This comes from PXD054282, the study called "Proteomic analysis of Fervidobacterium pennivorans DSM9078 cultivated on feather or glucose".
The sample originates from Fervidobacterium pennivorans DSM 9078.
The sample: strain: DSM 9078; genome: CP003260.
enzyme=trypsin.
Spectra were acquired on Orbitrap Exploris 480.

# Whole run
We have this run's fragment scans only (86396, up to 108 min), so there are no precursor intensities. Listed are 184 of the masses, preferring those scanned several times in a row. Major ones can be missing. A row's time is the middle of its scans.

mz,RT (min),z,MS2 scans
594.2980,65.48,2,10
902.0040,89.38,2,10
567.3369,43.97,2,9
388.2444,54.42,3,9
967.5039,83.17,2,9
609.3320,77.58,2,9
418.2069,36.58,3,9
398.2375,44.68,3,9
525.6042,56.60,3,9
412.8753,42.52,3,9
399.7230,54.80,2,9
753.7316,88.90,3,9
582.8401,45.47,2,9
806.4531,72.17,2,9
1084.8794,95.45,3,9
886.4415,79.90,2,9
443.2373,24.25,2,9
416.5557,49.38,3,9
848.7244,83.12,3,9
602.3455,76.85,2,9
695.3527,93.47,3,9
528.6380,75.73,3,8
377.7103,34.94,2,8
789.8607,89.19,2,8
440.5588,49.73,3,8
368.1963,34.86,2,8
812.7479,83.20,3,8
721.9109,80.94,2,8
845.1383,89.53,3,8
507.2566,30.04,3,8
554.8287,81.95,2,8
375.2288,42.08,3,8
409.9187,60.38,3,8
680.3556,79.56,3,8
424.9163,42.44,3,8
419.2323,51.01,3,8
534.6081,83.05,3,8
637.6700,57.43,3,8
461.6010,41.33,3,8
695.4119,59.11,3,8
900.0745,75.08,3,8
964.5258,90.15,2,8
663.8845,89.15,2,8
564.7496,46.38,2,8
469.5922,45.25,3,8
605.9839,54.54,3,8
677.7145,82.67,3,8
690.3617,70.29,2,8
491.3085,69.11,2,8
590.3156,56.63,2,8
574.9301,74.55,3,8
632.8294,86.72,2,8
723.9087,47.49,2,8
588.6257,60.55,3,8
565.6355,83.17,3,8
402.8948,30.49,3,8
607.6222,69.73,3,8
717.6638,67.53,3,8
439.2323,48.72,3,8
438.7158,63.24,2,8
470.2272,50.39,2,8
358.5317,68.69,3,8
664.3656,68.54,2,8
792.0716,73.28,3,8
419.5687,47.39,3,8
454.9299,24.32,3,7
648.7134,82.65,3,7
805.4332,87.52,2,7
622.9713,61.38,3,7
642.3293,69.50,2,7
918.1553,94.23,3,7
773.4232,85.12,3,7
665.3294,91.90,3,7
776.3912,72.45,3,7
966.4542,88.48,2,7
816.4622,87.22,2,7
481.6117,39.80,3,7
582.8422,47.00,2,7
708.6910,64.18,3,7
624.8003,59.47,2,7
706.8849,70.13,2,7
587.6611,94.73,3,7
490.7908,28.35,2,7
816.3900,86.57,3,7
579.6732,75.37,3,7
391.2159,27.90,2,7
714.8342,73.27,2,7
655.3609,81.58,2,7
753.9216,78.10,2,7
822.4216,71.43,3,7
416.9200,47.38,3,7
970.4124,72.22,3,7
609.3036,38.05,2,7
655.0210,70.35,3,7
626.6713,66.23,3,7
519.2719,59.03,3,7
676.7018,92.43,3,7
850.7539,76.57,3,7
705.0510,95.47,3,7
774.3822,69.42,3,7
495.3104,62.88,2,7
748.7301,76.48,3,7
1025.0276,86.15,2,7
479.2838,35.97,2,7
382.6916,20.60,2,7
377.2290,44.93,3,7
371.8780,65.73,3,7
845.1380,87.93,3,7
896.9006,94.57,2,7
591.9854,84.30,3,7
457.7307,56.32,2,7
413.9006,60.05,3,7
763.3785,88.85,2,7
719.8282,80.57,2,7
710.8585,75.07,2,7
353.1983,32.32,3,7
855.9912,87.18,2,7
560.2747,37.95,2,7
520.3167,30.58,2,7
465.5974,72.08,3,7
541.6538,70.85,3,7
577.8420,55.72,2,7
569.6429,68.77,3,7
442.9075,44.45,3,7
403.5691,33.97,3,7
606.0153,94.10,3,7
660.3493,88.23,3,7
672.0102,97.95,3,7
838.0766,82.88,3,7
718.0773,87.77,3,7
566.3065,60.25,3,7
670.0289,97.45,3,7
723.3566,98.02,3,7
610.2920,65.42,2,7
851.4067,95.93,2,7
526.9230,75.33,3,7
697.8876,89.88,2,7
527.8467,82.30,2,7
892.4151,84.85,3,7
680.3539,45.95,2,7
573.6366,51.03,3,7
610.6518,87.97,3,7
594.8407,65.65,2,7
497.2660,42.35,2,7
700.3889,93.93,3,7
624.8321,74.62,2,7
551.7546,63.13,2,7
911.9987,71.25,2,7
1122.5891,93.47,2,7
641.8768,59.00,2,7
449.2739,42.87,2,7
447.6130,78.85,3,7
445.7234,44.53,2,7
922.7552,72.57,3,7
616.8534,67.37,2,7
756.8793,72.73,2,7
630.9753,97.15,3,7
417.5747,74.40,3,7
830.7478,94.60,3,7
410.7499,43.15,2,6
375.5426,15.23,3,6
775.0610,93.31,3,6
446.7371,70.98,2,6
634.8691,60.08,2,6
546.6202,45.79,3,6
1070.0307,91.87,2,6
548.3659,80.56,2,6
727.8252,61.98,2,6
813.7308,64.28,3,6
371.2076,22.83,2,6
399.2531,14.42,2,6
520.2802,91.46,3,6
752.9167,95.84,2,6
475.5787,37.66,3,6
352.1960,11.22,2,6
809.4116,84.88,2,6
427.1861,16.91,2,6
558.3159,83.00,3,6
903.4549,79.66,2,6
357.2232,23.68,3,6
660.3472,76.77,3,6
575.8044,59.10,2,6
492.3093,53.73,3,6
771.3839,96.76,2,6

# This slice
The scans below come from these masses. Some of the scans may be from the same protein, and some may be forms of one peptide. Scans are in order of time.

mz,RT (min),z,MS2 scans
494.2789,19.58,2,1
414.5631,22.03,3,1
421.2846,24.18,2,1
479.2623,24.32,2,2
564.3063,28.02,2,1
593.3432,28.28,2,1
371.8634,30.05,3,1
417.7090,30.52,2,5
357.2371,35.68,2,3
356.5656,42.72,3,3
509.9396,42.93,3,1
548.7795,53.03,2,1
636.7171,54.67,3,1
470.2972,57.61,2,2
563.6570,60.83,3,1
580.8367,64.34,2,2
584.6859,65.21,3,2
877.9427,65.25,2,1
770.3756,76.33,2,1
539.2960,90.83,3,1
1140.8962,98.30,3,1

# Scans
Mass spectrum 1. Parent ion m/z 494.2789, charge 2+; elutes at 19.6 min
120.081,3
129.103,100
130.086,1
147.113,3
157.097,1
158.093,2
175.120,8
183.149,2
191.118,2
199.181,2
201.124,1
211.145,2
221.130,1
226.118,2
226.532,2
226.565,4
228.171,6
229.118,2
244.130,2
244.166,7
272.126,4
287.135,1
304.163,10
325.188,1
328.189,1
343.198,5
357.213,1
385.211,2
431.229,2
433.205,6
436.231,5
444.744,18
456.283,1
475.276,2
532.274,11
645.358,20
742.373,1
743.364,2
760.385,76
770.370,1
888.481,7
What each peak is: y1 +R 175.120 | y2 +E 304.163 | y3 +E 433.205 | y4 +V 532.274 | y5 +L 645.358 | y6 +D 760.385 | y7 +K 888.481 | y7^2 444.744 | b2 +VK 228.171 | b3 +D 343.198 | b4 +L 456.283 | y1-NH3 158.093 | y2-NH3 287.135 | y6-H2O 742.373 | y6-NH3 743.364 | y7-NH3^2 436.231 | b2-NH3 211.145 | b3-H2O 325.188 | int DL-CO 201.124 | int DL 229.118 | int KD 244.130 | int DLV 328.189 | int KDL 357.213
Match: VKDLVEER, 99%
From: ATP-dependent protease ATPase subunit HslU (hslU, H9UA01)

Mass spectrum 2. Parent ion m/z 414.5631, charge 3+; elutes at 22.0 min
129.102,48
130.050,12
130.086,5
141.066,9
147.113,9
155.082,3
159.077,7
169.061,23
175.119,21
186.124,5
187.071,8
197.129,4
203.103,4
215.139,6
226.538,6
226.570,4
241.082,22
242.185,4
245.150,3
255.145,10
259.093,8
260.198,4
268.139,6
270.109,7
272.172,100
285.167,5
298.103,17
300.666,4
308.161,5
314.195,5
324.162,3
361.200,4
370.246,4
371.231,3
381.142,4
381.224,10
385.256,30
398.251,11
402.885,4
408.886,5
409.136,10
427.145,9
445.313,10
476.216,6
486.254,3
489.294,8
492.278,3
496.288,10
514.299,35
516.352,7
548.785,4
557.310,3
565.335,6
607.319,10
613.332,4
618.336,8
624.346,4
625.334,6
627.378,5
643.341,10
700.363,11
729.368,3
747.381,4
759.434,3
What each peak is: y1 +K 147.113 | y3 +WR 489.294 | y3^2 245.150 | y4 +E 618.336 | y5 +E 747.381 | y8^2 +RLP 557.310 | b2 +QR 285.167 | b3 +L 398.251 | b5 +PE 624.346 | y1-H2O 129.102 | y1-NH3 130.086 | y4-H2O^2 300.666 | y5-H2O 729.368 | b2-NH3 268.139 | b3-NH3 381.224 | b5-NH3 607.319 | precursor-NH3^3 408.886
Match: QRLPEEWRK, 99%
From: ATP-dependent protease ATPase subunit HslU (hslU, H9UA01)
Likely interfering peptide: EGEELPR (2+, m/z 415.21): y1 175.119 | b2 187.071 | y2 272.172 | y3 385.256 | y4 514.299 | y5 643.341 | y6 700.363

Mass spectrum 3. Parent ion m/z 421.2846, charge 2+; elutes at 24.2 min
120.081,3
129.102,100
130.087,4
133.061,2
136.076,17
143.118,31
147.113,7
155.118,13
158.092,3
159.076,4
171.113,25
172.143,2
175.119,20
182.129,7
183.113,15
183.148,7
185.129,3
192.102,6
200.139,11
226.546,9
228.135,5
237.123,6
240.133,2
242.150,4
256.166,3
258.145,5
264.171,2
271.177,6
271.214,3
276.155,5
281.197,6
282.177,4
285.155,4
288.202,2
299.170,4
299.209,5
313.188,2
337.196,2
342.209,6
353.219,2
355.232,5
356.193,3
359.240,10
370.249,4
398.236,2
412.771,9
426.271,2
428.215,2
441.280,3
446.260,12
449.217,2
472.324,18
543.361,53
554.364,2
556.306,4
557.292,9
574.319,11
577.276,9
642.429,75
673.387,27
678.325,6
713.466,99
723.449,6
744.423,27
What each peak is: y1 +R 175.119 | y2 +I 288.202 | y3 +A 359.240 | y4 +I 472.324 | y5 +A 543.361 | y6 +V 642.429 | y7 +A 713.466 | b2 +KA 200.139 | b3 +V 299.209 | b4 +A 370.249 | b6 +IA 554.364 | y1-NH3 158.092 | y2-NH3 271.177 | y3-NH3 342.209 | b2-H2O 182.129 | b2-NH3 183.113 | b3-H2O 281.197 | b3-NH3 282.177 | b4-NH3 353.219 | a2 172.143 | a3 271.214 | precursor-NH3^2 412.771 | int AI 185.129 | int AVA 242.150 | int AIA 256.166 | int AVAI 355.232
Match: KAVAIAIR, 99%
From: ATP-dependent protease ATPase subunit HslU (hslU, H9UA01)
Likely interfering peptide: VAVQGIEK (2+, m/z 422.25): y1 147.113 | b2 171.113 | y2 276.155 | y4 446.260 | y5 574.319 | y6 673.387 | y7 744.423

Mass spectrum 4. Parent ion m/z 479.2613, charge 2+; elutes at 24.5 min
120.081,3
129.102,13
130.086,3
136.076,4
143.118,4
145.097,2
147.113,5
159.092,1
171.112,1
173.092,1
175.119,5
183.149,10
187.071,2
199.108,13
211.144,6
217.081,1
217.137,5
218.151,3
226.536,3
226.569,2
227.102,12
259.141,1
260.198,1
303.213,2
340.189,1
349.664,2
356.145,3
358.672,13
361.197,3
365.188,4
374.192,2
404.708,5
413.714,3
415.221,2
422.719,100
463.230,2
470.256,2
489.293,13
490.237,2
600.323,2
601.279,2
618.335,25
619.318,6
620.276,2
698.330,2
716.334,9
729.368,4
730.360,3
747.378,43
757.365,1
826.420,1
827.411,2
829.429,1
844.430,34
Against scan 2, the neutral mass is about 284.16 Da lighter. Recurring here: scan 2's y1, y3, y4 and y5. Shifted by that mass: that scan's b5 to 340.189 (b3 here).
What each peak is: y1 +K 147.113 | y2 +R 303.213 | y3 +W 489.293 | y4 +E 618.335 | y5 +E 747.378 | y5^2 374.192 | y6 +P 844.430 | y6^2 422.719 | b2 +LP 211.144 | b3 +E 340.189 | y1-H2O 129.102 | y1-NH3 130.086 | y4-H2O 600.323 | y5-H2O 729.368 | y5-H2O^2 365.188 | y6-H2O 826.420 | y6-NH3 827.411 | y6-H2O^2 413.714 | a2 183.149 | precursor-H2O^2 470.256 | int PE-CO 199.108 | int PE 227.102 | int PEE 356.145 | int PEEWR 698.330 | imm W 159.092
Match: LPEEWRK, 99%
From: ATP-dependent protease ATPase subunit HslU (hslU, H9UA01)

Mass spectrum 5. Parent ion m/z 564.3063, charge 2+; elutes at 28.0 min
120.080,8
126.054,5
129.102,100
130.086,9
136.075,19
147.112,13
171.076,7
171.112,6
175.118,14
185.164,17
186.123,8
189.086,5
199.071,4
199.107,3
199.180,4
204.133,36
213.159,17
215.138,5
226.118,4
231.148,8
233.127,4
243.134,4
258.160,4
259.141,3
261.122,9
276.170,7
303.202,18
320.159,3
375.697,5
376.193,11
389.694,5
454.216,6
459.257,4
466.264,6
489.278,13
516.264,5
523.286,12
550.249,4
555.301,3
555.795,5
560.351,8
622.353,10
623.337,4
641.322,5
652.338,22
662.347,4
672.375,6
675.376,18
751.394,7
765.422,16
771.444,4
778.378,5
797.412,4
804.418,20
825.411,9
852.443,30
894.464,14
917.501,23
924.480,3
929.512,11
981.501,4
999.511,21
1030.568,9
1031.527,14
What each peak is: y1 +K 147.112 | y2 +G 204.133 | y3 +V 303.202 | y4 +Y 466.264 | y5 +G 523.286 | y6 +V 622.353 | y7 +E 751.394 | y8 +T 852.443 | y9 +F 999.511 | b2 +KF 276.170 | b6 662.347 | b7 +Y 825.411 | b8 +V 924.480 | b9 +G 981.501 | y1-H2O 129.102 | y1-NH3 130.086 | y2-H2O 186.123 | b2-H2O 258.160 | b2-NH3 259.141 | a7 797.412 | precursor-H2O^2 555.301 | precursor-NH3^2 555.795 | int VGY 320.159 | imm F 120.080 | imm Y 136.075
Match: KFTEVGYVGK, 99%
From: ATP-dependent protease ATPase subunit HslU (hslU, H9UA01)

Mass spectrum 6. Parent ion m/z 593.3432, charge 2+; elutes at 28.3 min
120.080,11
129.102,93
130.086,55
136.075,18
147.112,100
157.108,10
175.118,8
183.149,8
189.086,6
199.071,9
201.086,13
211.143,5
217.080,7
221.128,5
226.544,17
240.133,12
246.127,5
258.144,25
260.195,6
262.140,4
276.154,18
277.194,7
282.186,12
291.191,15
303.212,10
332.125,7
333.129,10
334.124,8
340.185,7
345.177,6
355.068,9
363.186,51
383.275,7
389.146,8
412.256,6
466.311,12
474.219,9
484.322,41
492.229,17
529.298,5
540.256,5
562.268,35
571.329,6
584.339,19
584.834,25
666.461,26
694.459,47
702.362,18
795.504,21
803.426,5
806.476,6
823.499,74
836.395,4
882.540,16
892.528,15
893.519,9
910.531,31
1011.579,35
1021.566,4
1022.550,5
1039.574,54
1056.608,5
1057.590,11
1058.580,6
What each peak is: y1 +K 147.112 | y2 +E 276.154 | y3 +S 363.186 | y4 +E 492.229 | y6 +PI 702.362 | b3 +RIL 383.275 | b4 +T 484.322 | b5^2 +P 291.191 | b6 +I 694.459 | b7 +E 823.499 | b7^2 412.256 | b8 +S 910.531 | b9 +E 1039.574 | y1-H2O 129.102 | y1-NH3 130.086 | y2-H2O 258.144 | y3-H2O 345.177 | y4-H2O 474.219 | b4-H2O 466.311 | b5-H2O^2 282.186 | b7-NH3 806.476 | b8-H2O 892.528 | b9-H2O 1021.566 | b9-NH3 1022.550 | a6 666.461 | a7 795.504 | a8 882.540 | a9 1011.579 | precursor-H2O^2 584.339 | precursor-NH3^2 584.834 | int PI-CO 183.149 | int ES-CO 189.086 | int ES-H2O 199.071 | int PI 211.143 | int ES 217.080 | int PIE 340.185
Match: RILTPIESEK, 99%
From: ATP-dependent protease ATPase subunit HslU (hslU, H9UA01)

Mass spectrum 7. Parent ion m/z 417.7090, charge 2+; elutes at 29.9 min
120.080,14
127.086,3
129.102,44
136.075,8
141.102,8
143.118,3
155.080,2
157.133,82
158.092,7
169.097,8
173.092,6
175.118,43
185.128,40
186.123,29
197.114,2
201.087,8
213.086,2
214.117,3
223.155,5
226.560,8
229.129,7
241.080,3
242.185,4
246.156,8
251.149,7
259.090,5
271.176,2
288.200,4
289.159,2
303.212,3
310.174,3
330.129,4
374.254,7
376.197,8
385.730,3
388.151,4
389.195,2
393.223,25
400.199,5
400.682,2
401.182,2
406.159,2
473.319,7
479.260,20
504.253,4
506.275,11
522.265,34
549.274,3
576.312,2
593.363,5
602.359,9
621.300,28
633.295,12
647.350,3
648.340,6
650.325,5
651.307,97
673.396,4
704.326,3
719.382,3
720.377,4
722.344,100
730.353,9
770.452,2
What each peak is: y1 +R 175.118 | y2 +I 288.200 | y4 +SM 506.275 | y5 +D 621.300 | y6 +V 720.377 | b2 +NV 214.117 | y1-NH3 158.092 | y2-NH3 271.176 | a2 186.123
Match: NVDSMIR, 80%
From: ATP-dependent protease ATPase subunit HslU (hslU, H9UA01), if the peptide is right

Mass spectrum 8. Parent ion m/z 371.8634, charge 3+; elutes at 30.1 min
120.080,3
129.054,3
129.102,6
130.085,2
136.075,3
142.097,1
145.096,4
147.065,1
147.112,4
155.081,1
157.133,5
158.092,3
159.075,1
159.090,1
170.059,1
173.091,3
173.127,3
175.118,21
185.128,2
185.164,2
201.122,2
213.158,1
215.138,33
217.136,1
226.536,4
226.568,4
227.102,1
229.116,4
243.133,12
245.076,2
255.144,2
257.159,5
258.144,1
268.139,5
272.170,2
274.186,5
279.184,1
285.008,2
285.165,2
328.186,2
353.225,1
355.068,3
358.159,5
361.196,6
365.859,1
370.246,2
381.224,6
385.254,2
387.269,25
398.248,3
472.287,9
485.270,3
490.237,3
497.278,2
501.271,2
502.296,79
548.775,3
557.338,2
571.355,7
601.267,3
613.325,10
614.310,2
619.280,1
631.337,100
Compared with scan 2, this peptide measures about 128.10 Da lighter. The peaks in common include scan 2's b2 and b3. Moved by the same mass: that scan's y3 to 361.196 (y2 here), y4 to 490.237 (y3 here), y5 to 619.280 (y4 here).
What each peak is: y1 +R 175.118 | y2 +W 361.196 | y3 +E 490.237 | y4 +E 619.280 | b2 +QR 285.165 | b3 +L 398.248 | y1-NH3 158.092 | y4-H2O 601.267 | b2-NH3 268.139 | b3-NH3 381.224 | precursor-H2O^3 365.859 | imm W 159.090
Match: QRLPEEWR, 90%
From: ATP-dependent protease ATPase subunit HslU (hslU, H9UA01)

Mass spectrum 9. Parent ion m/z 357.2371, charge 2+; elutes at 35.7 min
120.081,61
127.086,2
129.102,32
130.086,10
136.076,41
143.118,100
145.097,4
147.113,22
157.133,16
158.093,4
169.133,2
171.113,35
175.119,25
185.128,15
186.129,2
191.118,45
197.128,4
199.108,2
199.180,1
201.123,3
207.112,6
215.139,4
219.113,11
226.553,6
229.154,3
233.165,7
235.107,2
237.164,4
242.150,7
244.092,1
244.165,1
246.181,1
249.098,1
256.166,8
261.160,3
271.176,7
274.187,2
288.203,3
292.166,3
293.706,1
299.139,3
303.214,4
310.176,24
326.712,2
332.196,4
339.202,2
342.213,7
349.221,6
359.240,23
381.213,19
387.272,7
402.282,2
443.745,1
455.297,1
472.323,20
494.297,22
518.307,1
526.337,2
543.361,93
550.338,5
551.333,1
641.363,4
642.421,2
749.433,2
Compared with scan 3, this peptide measures about 128.10 Da lighter. Recurring here: scan 3's y1, y2, y3, y4 and y5. Shifted by that mass: scan 3's b3 to 171.113 (b2 here), b4 to 242.150 (b3 here).
What each peak is: y1 +R 175.119 | y2 +I 288.203 | y3 +A 359.240 | y4 +I 472.323 | y5 +A 543.361 | b2 +AV 171.113 | b3 +A 242.150 | y1-NH3 158.093 | y2-NH3 271.176 | y3-NH3 342.213 | y4-NH3 455.297 | y5-NH3 526.337 | a2 143.118 | int AI-CO 157.133 | int AI 185.128 | int AIA 256.166
Match: AVAIAIR, 99%
From: ATP-dependent protease ATPase subunit HslU (hslU, H9UA01)

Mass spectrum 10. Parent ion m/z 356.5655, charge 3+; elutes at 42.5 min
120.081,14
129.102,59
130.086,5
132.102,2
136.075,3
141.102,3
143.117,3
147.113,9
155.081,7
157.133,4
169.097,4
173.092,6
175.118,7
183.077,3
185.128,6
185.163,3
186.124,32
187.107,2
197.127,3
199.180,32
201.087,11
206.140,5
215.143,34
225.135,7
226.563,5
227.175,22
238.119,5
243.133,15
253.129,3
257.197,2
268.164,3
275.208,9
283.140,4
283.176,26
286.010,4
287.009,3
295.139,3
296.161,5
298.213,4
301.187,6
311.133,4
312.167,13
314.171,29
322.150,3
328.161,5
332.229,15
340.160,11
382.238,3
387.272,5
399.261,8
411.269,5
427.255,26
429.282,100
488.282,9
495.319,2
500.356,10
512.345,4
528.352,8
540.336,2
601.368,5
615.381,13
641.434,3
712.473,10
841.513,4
What each peak is: y1 +K 147.113 | y2 +K 275.208 | y3 +G 332.229 | y4 +P 429.282 | y4^2 215.143 | y5 +V 528.352 | y6 +L 641.434 | y7 +A 712.473 | y8 +E 841.513 | b2 +IL 227.175 | b4 +EA 427.255 | b5 +L 540.336 | y1-H2O 129.102 | y1-NH3 130.086 | y2-H2O 257.197 | y4-H2O 411.269 | a2 199.180 | a4 399.261 | a5 512.345 | int PG 155.081 | int AL-CO 157.133 | int EA-CO 173.092 | int EA-H2O 183.077 | int AL 185.128 | int GK 186.124 | int VP 197.127 | int EA 201.087 | int LE 243.133 | int PGK 283.176 | int LEA-H2O 296.161 | int LEA 314.171
Match: ILEALVPGKK, 99%
From: ATP-dependent protease ATPase subunit HslU (hslU, H9UA01)

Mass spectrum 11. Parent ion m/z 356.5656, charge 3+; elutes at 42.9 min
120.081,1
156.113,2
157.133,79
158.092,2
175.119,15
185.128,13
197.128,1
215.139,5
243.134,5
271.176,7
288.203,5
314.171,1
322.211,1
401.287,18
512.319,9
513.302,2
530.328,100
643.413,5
What each peak is: none
Match: ILEALVPGKK, 60%
From: ATP-dependent protease ATPase subunit HslU (hslU, H9UA01), if the peptide is right

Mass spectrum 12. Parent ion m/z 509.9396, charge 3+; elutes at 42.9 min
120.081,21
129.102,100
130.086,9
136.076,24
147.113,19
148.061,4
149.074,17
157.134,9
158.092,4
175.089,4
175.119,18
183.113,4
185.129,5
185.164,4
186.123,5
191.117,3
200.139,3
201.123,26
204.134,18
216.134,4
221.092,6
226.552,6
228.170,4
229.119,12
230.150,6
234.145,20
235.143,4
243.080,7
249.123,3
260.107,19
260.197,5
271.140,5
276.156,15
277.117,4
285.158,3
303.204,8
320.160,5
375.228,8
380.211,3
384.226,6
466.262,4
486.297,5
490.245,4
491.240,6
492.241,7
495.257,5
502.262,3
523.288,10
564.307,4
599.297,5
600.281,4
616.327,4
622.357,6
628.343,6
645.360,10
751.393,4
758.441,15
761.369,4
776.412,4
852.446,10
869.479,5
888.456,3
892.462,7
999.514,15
Compared with scan 5, the neutral mass is about 400.20 Da heavier. Recurring here: scan 5's y2, y3, y4, y5, y6, y7, y8 and y9.
What each peak is: y1 +K 147.113 | y2 +G 204.134 | y3 +V 303.204 | y4 +Y 466.262 | y5 +G 523.288 | y6 +V 622.357 | y7 +E 751.393 | y8 +T 852.446 | y9 +F 999.514 | y10^2 +K 564.307 | b2 +VE 229.119 | y1-H2O 129.102 | y1-NH3 130.086 | y2-H2O 186.123 | b8-H2O 888.456 | a2 201.123 | int VGY 320.160 | imm F 120.081 | imm Y 136.076
Match: VEATKFTEVGYVGK, 99%
From: ATP-dependent protease ATPase subunit HslU (hslU, H9UA01)

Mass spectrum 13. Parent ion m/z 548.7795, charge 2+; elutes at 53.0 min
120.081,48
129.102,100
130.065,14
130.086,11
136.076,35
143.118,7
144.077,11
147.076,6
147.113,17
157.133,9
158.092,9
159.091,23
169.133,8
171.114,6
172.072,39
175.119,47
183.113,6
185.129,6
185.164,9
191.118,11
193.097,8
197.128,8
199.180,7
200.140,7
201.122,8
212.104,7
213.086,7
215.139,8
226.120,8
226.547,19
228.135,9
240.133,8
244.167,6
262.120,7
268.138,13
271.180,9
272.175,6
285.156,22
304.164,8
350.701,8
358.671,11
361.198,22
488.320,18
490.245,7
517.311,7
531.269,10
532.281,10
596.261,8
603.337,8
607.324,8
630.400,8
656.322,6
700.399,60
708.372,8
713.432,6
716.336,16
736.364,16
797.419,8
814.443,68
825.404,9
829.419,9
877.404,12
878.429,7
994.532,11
Compared with scan 8, this peptide measures about 17.02 Da lighter. Recurring here: that scan's y1, y2 and y3. Moved by the same mass: that scan's b2 to 268.138.
What each peak is: y1 +R 175.119 | y2 +W 361.198 | y3 +E 490.245 | y5 +PE 716.336 | y5^2 358.671 | y6 +L 829.419 | b2 +[Gln->pyro-Glu]-QR 268.138 | b5 +LPE 607.324 | b5^2 304.164 | b6 +E 736.364 | y1-NH3 158.092 | a6 708.372 | imm W 159.091
Match: [Gln->pyro-Glu]-QRLPEEWR, 99%
From: ATP-dependent protease ATPase subunit HslU (hslU, H9UA01)

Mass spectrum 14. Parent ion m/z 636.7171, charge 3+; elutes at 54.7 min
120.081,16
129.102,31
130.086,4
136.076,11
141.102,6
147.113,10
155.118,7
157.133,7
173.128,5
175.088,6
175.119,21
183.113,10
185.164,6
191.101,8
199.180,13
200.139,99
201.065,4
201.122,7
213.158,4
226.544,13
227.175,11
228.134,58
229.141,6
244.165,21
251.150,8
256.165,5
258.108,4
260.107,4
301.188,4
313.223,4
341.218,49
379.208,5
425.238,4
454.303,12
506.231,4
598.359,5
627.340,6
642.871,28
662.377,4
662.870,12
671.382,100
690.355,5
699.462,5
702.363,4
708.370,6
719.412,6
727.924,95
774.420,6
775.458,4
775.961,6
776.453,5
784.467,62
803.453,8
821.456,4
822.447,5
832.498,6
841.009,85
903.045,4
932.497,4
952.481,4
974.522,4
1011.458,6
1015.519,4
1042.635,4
What each peak is: y1 +R 175.119 | y12^2 642.871 | y13^2 +G 671.382 | y14^2 +I 727.924 | y15^2 +L 784.467 | y16^2 +L 841.009 | b2 +NI 228.134 | b3 +L 341.218 | b4 +L 454.303 | y13-H2O^2 662.377 | y13-NH3^2 662.870 | y14-NH3^2 719.412 | y15-H2O^2 775.458 | y16-NH3^2 832.498 | a2 200.139 | a3 313.223 | int IL-CO 199.180 | int IL 227.175 | y15-H2O^2+i 775.961
Match: NILLIGPTGVGKTEIARR, 90%
From: ATP-dependent protease ATPase subunit HslU (hslU, H9UA01)

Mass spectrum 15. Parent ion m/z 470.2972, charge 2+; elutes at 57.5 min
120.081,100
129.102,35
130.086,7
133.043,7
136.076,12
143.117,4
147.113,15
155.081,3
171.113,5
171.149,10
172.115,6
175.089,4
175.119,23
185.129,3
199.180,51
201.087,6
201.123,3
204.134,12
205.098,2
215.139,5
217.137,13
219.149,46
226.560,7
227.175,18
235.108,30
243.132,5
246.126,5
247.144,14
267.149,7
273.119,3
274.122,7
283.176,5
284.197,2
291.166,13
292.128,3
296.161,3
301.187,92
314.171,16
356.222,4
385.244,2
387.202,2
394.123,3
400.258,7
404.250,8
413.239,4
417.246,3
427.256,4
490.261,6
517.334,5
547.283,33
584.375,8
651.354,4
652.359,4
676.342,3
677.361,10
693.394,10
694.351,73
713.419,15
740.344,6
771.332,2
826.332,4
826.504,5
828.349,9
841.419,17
Against scan 10, the neutral mass is about 128.09 Da lighter. Recurring here: scan 10's b2, b4 and y1. Moved by the same mass: scan 10's y3 to 204.134 (y2 here), y4 to 301.187 (y3 here), y5 to 400.258 (y4 here), y7 to 584.375 (y6 here), y8 to 713.419 (y7 here).
What each peak is: y1 +K 147.113 | y2 +G 204.134 | y3 +P 301.187 | y4 +V 400.258 | y6 +AL 584.375 | y7 +E 713.419 | y8 +L 826.504 | b2 +IL 227.175 | b3 +E 356.222 | b4 +A 427.256 | y1-H2O 129.102 | y1-NH3 130.086 | y3-H2O 283.176 | a2 199.180 | int ALV 284.197 | int LEA-H2O 296.161 | int LEA 314.171 | int EALV 413.239
Match: ILEALVPGK, 99%
From: ATP-dependent protease ATPase subunit HslU (hslU, H9UA01)
Likely interfering peptide: VFFGSIDR (2+, m/z 470.75): y1 175.119 | b2 247.144 | y4 490.261 | y5 547.283 | b6 651.354 | y6 694.351 | y7 841.419

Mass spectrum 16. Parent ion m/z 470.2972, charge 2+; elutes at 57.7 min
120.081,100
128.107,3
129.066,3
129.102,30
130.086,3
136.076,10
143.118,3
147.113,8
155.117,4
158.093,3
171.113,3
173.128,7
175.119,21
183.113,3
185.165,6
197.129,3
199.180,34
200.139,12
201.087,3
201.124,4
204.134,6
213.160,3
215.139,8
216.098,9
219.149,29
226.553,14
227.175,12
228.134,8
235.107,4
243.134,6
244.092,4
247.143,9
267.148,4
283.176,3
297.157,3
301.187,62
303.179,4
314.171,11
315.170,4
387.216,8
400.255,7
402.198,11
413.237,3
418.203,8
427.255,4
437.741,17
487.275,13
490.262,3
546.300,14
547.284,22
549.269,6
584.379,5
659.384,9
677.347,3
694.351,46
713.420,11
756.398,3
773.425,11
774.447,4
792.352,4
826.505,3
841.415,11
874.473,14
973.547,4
The same precursor as scan 15 and at about the same time. Shared peaks include that scan's b4, y1, y2, y3, y4, y6, y7 and y8.
What each peak is: y1 +K 147.113 | y2 +G 204.134 | y3 +P 301.187 | y4 +V 400.255 | y6 +AL 584.379 | y7 +E 713.420 | y8 +L 826.505 | b2 +IL 227.175 | b4 +EA 427.255 | y1-H2O 129.102 | y1-NH3 130.086 | y3-H2O 283.176 | a2 199.180 | int LEA 314.171 | int EALV 413.237
Match: ILEALVPGK, 99%
From: ATP-dependent protease ATPase subunit HslU (hslU, H9UA01)
Likely interfering peptide: VFFGSIDR (2+, m/z 470.75): y1 175.119 | b2 247.143 | y4 490.262 | y5 547.284 | y6 694.351 | y7 841.415

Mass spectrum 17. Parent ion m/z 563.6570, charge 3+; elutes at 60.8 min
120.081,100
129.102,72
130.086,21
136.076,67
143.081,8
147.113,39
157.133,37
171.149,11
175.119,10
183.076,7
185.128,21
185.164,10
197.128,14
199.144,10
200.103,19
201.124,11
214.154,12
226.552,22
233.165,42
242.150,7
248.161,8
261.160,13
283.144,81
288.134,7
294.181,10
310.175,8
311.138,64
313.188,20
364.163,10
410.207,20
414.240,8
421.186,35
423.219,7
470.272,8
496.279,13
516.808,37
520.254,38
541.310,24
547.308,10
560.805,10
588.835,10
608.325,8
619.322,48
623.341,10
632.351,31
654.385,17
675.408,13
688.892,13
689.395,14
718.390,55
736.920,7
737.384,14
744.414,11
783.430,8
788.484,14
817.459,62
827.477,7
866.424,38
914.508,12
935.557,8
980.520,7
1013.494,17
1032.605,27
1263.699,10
What each peak is: y1 +K 147.113 | y2 +T 248.161 | y5 +VEA 547.308 | y6 +K 675.408 | y7 +L 788.484 | y8 +F 935.557 | y9 +P 1032.605 | y9^2 516.808 | y11^2 +GS 588.835 | y12 +S 1263.699 | y12^2 632.351 | y13^2 +L 688.892 | b2 +LA 185.128 | b3 +Q 313.188 | y1-H2O 129.102 | y1-NH3 130.086 | y12-H2O^2 623.341 | y14-NH3^2 744.414 | b5-NH3 496.279 | b8-NH3 737.384 | a2 157.133 | imm F 120.081 | y13^2+i 689.395
Match: LAQLSGSPFLKVEATK, 99%
From: ATP-dependent protease ATPase subunit HslU (hslU, H9UA01)
Likely interfering peptide: FYVVVVGC[Carbamidomethyl]GK (2+, m/z 564.30): b2 311.138 | y3 364.163 | b3 410.207 | y4 421.186 | y5 520.254 | y6 619.322 | y7 718.390 | y8 817.459 | y9 980.520

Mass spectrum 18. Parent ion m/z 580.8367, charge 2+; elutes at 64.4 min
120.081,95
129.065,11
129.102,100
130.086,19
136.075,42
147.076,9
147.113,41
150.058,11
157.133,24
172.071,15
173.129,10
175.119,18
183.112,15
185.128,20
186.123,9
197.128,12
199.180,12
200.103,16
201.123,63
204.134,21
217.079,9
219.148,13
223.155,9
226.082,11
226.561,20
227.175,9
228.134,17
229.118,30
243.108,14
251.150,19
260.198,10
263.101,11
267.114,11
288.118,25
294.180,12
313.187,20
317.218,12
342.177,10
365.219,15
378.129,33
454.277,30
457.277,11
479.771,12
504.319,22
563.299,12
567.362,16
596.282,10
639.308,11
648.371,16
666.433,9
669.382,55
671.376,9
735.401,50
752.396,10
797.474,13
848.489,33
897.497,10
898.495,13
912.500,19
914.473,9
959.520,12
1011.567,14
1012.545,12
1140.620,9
Against scan 17, the neutral mass is about 528.29 Da lighter. Recurring here: scan 17's b2, b3 and y1. Moved by the same mass: that scan's y7 to 260.198 (y2 here), y9 to 504.319 (y4 here), y12 to 735.401 (y7 here).
What each peak is: y1 +K 147.113 | y2 +L 260.198 | y4 +PF 504.319 | y6 +GS 648.371 | y7 +S 735.401 | y8 +L 848.489 | b2 +LA 185.128 | b3 +Q 313.187 | y1-H2O 129.102 | y1-NH3 130.086 | y9-NH3 959.520 | y9-H2O^2 479.771 | a2 157.133 | imm F 120.081
Match: LAQLSGSPFLK, 99%
From: ATP-dependent protease ATPase subunit HslU (hslU, H9UA01)

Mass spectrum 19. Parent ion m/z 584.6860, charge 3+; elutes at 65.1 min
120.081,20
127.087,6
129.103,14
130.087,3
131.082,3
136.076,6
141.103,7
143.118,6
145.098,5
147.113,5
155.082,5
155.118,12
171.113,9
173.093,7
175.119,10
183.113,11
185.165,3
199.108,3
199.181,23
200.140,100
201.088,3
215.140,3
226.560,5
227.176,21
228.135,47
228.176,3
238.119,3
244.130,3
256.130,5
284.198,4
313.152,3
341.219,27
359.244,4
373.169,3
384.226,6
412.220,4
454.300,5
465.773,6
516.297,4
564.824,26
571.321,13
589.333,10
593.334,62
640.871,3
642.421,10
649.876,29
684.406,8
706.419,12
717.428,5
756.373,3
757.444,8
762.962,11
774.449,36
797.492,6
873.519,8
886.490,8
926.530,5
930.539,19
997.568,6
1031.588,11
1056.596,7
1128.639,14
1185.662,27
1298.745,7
Against scan 14, this peptide measures about 156.09 Da lighter. Recurring here: that scan's b2, b3, b4 and y1. Moved by the same mass, divided by the ion's charge: that scan's y12^2 to 564.824 (y11^2 here), y13^2 to 593.334 (y12^2 here), y14^2 to 649.876 (y13^2 here), y15^2 to 706.419 (y14^2 here), y16^2 to 762.962 (y15^2 here).
What each peak is: y1 +R 175.119 | y3 +IA 359.244 | y5 +TE 589.333 | y6 +K 717.428 | y7 +G 774.449 | y8 +V 873.519 | y9 +G 930.539 | y9^2 465.773 | y10 +T 1031.588 | y10^2 516.297 | y11 +P 1128.639 | y11^2 564.824 | y12 +G 1185.662 | y12^2 593.334 | y13 +I 1298.745 | y13^2 649.876 | y14^2 +L 706.419 | y15^2 +L 762.962 | b2 +NI 228.135 | b3 +L 341.219 | b4 +L 454.300 | y5-H2O 571.321 | y13-H2O^2 640.871 | a2 200.140 | int GP-CO 127.087 | int GP 155.082 | int PT 199.108 | int IL-CO 199.181 | int IL 227.176 | int GPT-H2O 238.119 | int GPT 256.130 | int GPTG 313.152 | int PTGVG 412.220
Match: NILLIGPTGVGKTEIAR, 99%
From: ATP-dependent protease ATPase subunit HslU (hslU, H9UA01)
Likely interfering peptide: LGLEDPTIIAK (2+, m/z 585.34): y1 147.113 | b2 171.113 | b3 284.198 | y6 642.421 | y7 757.444 | y8 886.490 | y10 1056.596

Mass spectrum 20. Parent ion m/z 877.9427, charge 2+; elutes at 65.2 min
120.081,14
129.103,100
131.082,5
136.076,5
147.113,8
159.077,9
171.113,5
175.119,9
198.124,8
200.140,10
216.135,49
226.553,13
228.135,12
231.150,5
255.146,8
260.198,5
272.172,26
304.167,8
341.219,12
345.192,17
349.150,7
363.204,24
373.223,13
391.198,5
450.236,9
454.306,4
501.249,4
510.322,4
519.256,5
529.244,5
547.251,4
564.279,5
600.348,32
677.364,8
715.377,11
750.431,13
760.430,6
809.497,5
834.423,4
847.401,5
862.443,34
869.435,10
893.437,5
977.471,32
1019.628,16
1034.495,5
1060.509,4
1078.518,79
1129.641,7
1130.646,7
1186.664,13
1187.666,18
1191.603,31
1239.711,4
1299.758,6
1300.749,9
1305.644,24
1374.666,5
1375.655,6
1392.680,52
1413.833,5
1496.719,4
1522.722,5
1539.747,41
What each peak is: y1 +R 175.119 | y2 +P 272.172 | y3 +T 373.223 | y5 +NL 600.348 | y6 +D 715.377 | y7 +F 862.443 | y8 +D 977.471 | y9 +T 1078.518 | y10 +L 1191.603 | y11 +N 1305.644 | y12 +S 1392.680 | y13 +F 1539.747 | y14^2 +K 834.423 | b2 +SK 216.135 | b3 +F 363.204 | b4 +S 450.236 | b5 +N 564.279 | b6 +L 677.364 | b8 +TD 893.437 | y2-NH3 255.146 | y9-H2O 1060.509 | y12-H2O 1374.666 | y12-NH3 1375.655 | y13-NH3 1522.722 | b2-H2O 198.124 | b3-H2O 345.192 | b5-NH3 547.251 | precursor-NH3^2 869.435 | int NL-CO 200.140 | int NL 228.135 | int FSN 349.150 | imm F 120.081
Match: SKFSNLTDFDNLTPR, 99%
From: ATP-dependent protease ATPase subunit HslU (hslU, H9UA01)

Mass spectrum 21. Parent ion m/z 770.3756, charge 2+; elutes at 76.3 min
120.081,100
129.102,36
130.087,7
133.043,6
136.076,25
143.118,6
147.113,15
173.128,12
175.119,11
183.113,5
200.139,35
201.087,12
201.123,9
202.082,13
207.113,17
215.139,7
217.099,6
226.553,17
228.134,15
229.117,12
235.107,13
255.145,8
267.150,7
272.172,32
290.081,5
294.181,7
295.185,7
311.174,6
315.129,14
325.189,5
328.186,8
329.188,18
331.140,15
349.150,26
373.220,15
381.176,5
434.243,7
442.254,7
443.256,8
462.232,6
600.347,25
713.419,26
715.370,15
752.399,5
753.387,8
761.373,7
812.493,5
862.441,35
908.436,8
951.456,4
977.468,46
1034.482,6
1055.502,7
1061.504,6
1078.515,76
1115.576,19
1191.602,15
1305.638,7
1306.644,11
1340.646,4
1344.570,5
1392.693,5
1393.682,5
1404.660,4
Relative to scan 20, the neutral mass is about 215.13 Da lighter. Recurring here: scan 20's y3, y5, y6, y7, y8, y9, y10 and y11. Shifted by that mass: that scan's b4 to 235.107 (b2 here), b5 to 349.150 (b3 here), b6 to 462.232 (b4 here).
What each peak is: y1 +R 175.119 | y2 +P 272.172 | y3 +T 373.220 | y5 +NL 600.347 | y6 +D 715.370 | y7 +F 862.441 | y8 +D 977.468 | y9 +T 1078.515 | y10 +L 1191.602 | y11 +N 1305.638 | b2 +FS 235.107 | b3 +N 349.150 | b4 +L 462.232 | y2-NH3 255.145 | b2-H2O 217.099 | b3-H2O 331.140 | a2 207.113 | a4 434.243 | precursor-H2O^2 761.373 | int NL-CO 200.139 | int SN 202.082 | int LT 215.139 | int NL 228.134 | imm F 120.081 | y11+i 1306.644
Match: FSNLTDFDNLTPR, 99%
From: ATP-dependent protease ATPase subunit HslU (hslU, H9UA01)

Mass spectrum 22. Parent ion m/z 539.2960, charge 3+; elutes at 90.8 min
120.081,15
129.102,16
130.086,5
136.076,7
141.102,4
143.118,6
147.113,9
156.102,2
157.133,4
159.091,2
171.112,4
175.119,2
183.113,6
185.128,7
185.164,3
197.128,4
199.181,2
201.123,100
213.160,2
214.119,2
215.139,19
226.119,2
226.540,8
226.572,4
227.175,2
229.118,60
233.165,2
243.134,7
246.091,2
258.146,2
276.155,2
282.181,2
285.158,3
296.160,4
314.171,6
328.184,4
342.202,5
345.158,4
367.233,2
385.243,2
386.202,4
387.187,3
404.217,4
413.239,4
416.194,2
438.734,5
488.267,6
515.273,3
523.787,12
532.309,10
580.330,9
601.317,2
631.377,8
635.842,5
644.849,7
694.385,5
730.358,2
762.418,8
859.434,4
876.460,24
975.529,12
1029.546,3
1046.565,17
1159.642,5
What each peak is: y1 +K 147.113 | y2 +E 276.155 | y3 +Q 404.217 | y4 +K 532.309 | y5 +V 631.377 | y6 +M 762.418 | y7 +N 876.460 | y7^2 438.734 | y8 +V 975.529 | y8^2 488.267 | y9 +A 1046.565 | y9^2 523.787 | y10 +I 1159.642 | y10^2 580.330 | y11^2 +E 644.849 | y12^2 +V 694.385 | b2 +DL 229.118 | b3 +V 328.184 | y1-H2O 129.102 | y1-NH3 130.086 | y2-H2O 258.146 | y3-H2O 386.202 | y3-NH3 387.187 | y7-NH3 859.434 | y9-NH3 1029.546 | y11-H2O^2 635.842 | a2 201.123 | int AV-CO 143.118 | int IA-CO 157.133 | int AV 171.112 | int IA 185.128 | int LV-CO 185.164 | int LV 213.160 | int VN 214.119 | int EI-CO 215.139 | int EI 243.134 | int NM 246.091 | int AVN 285.158 | int EIA-H2O 296.160 | int EIA 314.171 | int LVE 342.202 | int VNM 345.158 | int VEIA 413.239 | int AVNM 416.194
Match: DLVEIAVNMVKQEK, 99%
From: ATP-dependent protease ATPase subunit HslU (hslU, H9UA01)

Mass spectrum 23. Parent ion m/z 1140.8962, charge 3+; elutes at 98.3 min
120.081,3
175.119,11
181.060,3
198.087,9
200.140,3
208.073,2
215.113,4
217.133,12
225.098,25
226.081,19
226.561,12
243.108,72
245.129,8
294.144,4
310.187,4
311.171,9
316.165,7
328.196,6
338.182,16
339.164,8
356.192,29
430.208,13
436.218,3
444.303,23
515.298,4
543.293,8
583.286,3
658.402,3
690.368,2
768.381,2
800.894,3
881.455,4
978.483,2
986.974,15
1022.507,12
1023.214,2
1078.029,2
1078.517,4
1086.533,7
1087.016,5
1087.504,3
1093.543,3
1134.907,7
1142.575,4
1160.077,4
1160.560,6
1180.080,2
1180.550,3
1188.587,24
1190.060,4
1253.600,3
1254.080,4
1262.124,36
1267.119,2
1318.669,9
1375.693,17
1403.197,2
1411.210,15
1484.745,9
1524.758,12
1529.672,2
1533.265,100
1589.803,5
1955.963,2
What each peak is: y1 +R 175.119 | y3 +IR 444.303 | y5 +VD 658.402 | y13^2 800.894 | y16^2 +PFQ 986.974 | y17^2 +A 1022.507 | y18^2 +Q 1086.533 | y19^2 +F 1160.077 | y20^2 +G 1188.587 | y21^2 +F 1262.124 | y22^2 +I 1318.669 | y23^2 +N 1375.693 | y24^2 +A 1411.210 | y25^2 +F 1484.745 | y26^2 +P 1533.265 | y27^2 +I 1589.803 | b2 +QN 243.108 | b3 +I 356.192 | y16-NH3 1955.963 | y16-NH3^2 978.483 | y18-NH3^2 1078.029 | y20-NH3^2 1180.080 | y21-NH3^2 1253.600 | y26-NH3^2 1524.758 | b2-H2O 225.098 | b2-NH3 226.081 | b3-H2O 338.182 | b3-NH3 339.164 | b4-NH3 436.218 | b5-NH3 583.286 | b7-NH3 768.381 | b8-NH3 881.455 | a2 215.113 | a3 328.196 | precursor-H2O^3 1134.907 | int PF 245.129 | int PFANIF 690.368 | imm F 120.081
Match: QNIPFANIFGFQAPFQGQQEQNEEVDIRR, 99%
From: ATP-dependent protease ATPase subunit HslU (hslU, H9UA01)

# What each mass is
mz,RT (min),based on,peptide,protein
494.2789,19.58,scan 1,VKDLVEER,hslU
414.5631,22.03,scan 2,QRLPEEWRK,hslU
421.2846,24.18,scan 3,KAVAIAIR,hslU
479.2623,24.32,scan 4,LPEEWRK,hslU
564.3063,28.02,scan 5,KFTEVGYVGK,hslU
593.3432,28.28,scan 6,RILTPIESEK,hslU
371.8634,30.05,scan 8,QRLPEEWR,hslU
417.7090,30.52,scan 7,NVDSMIR (uncertain),"hslU, if the peptide is right"
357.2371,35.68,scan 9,AVAIAIR,hslU
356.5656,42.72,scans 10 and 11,ILEALVPGKK,hslU
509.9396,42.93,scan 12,VEATKFTEVGYVGK,hslU
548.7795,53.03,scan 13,[Gln->pyro-Glu]-QRLPEEWR,hslU
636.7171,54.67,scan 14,NILLIGPTGVGKTEIARR,hslU
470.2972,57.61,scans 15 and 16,ILEALVPGK,hslU
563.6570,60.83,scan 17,LAQLSGSPFLKVEATK,hslU
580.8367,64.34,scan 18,LAQLSGSPFLK,hslU
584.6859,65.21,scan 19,NILLIGPTGVGKTEIAR,hslU
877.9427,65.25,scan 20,SKFSNLTDFDNLTPR,hslU
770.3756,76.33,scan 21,FSNLTDFDNLTPR,hslU
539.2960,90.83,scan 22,DLVEIAVNMVKQEK,hslU
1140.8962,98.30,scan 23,QNIPFANIFGFQAPFQGQQEQNEEVDIRR,hslU

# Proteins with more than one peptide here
- Scans 1, 2, 3, 4, 5, 6, 8, 9, 10, 12, 13, 14, 15, 16, 17, 18, 19, 20, 21, 22 and 23: 19 peptides of ATP-dependent protease ATPase subunit HslU (hslU, H9UA01). These scans cover residues 2-16, 34-41, 47-55, 61-103, 111-124, 132-178 and 247-256 of its 466 residues. Scans 7 and 11 may belong here too.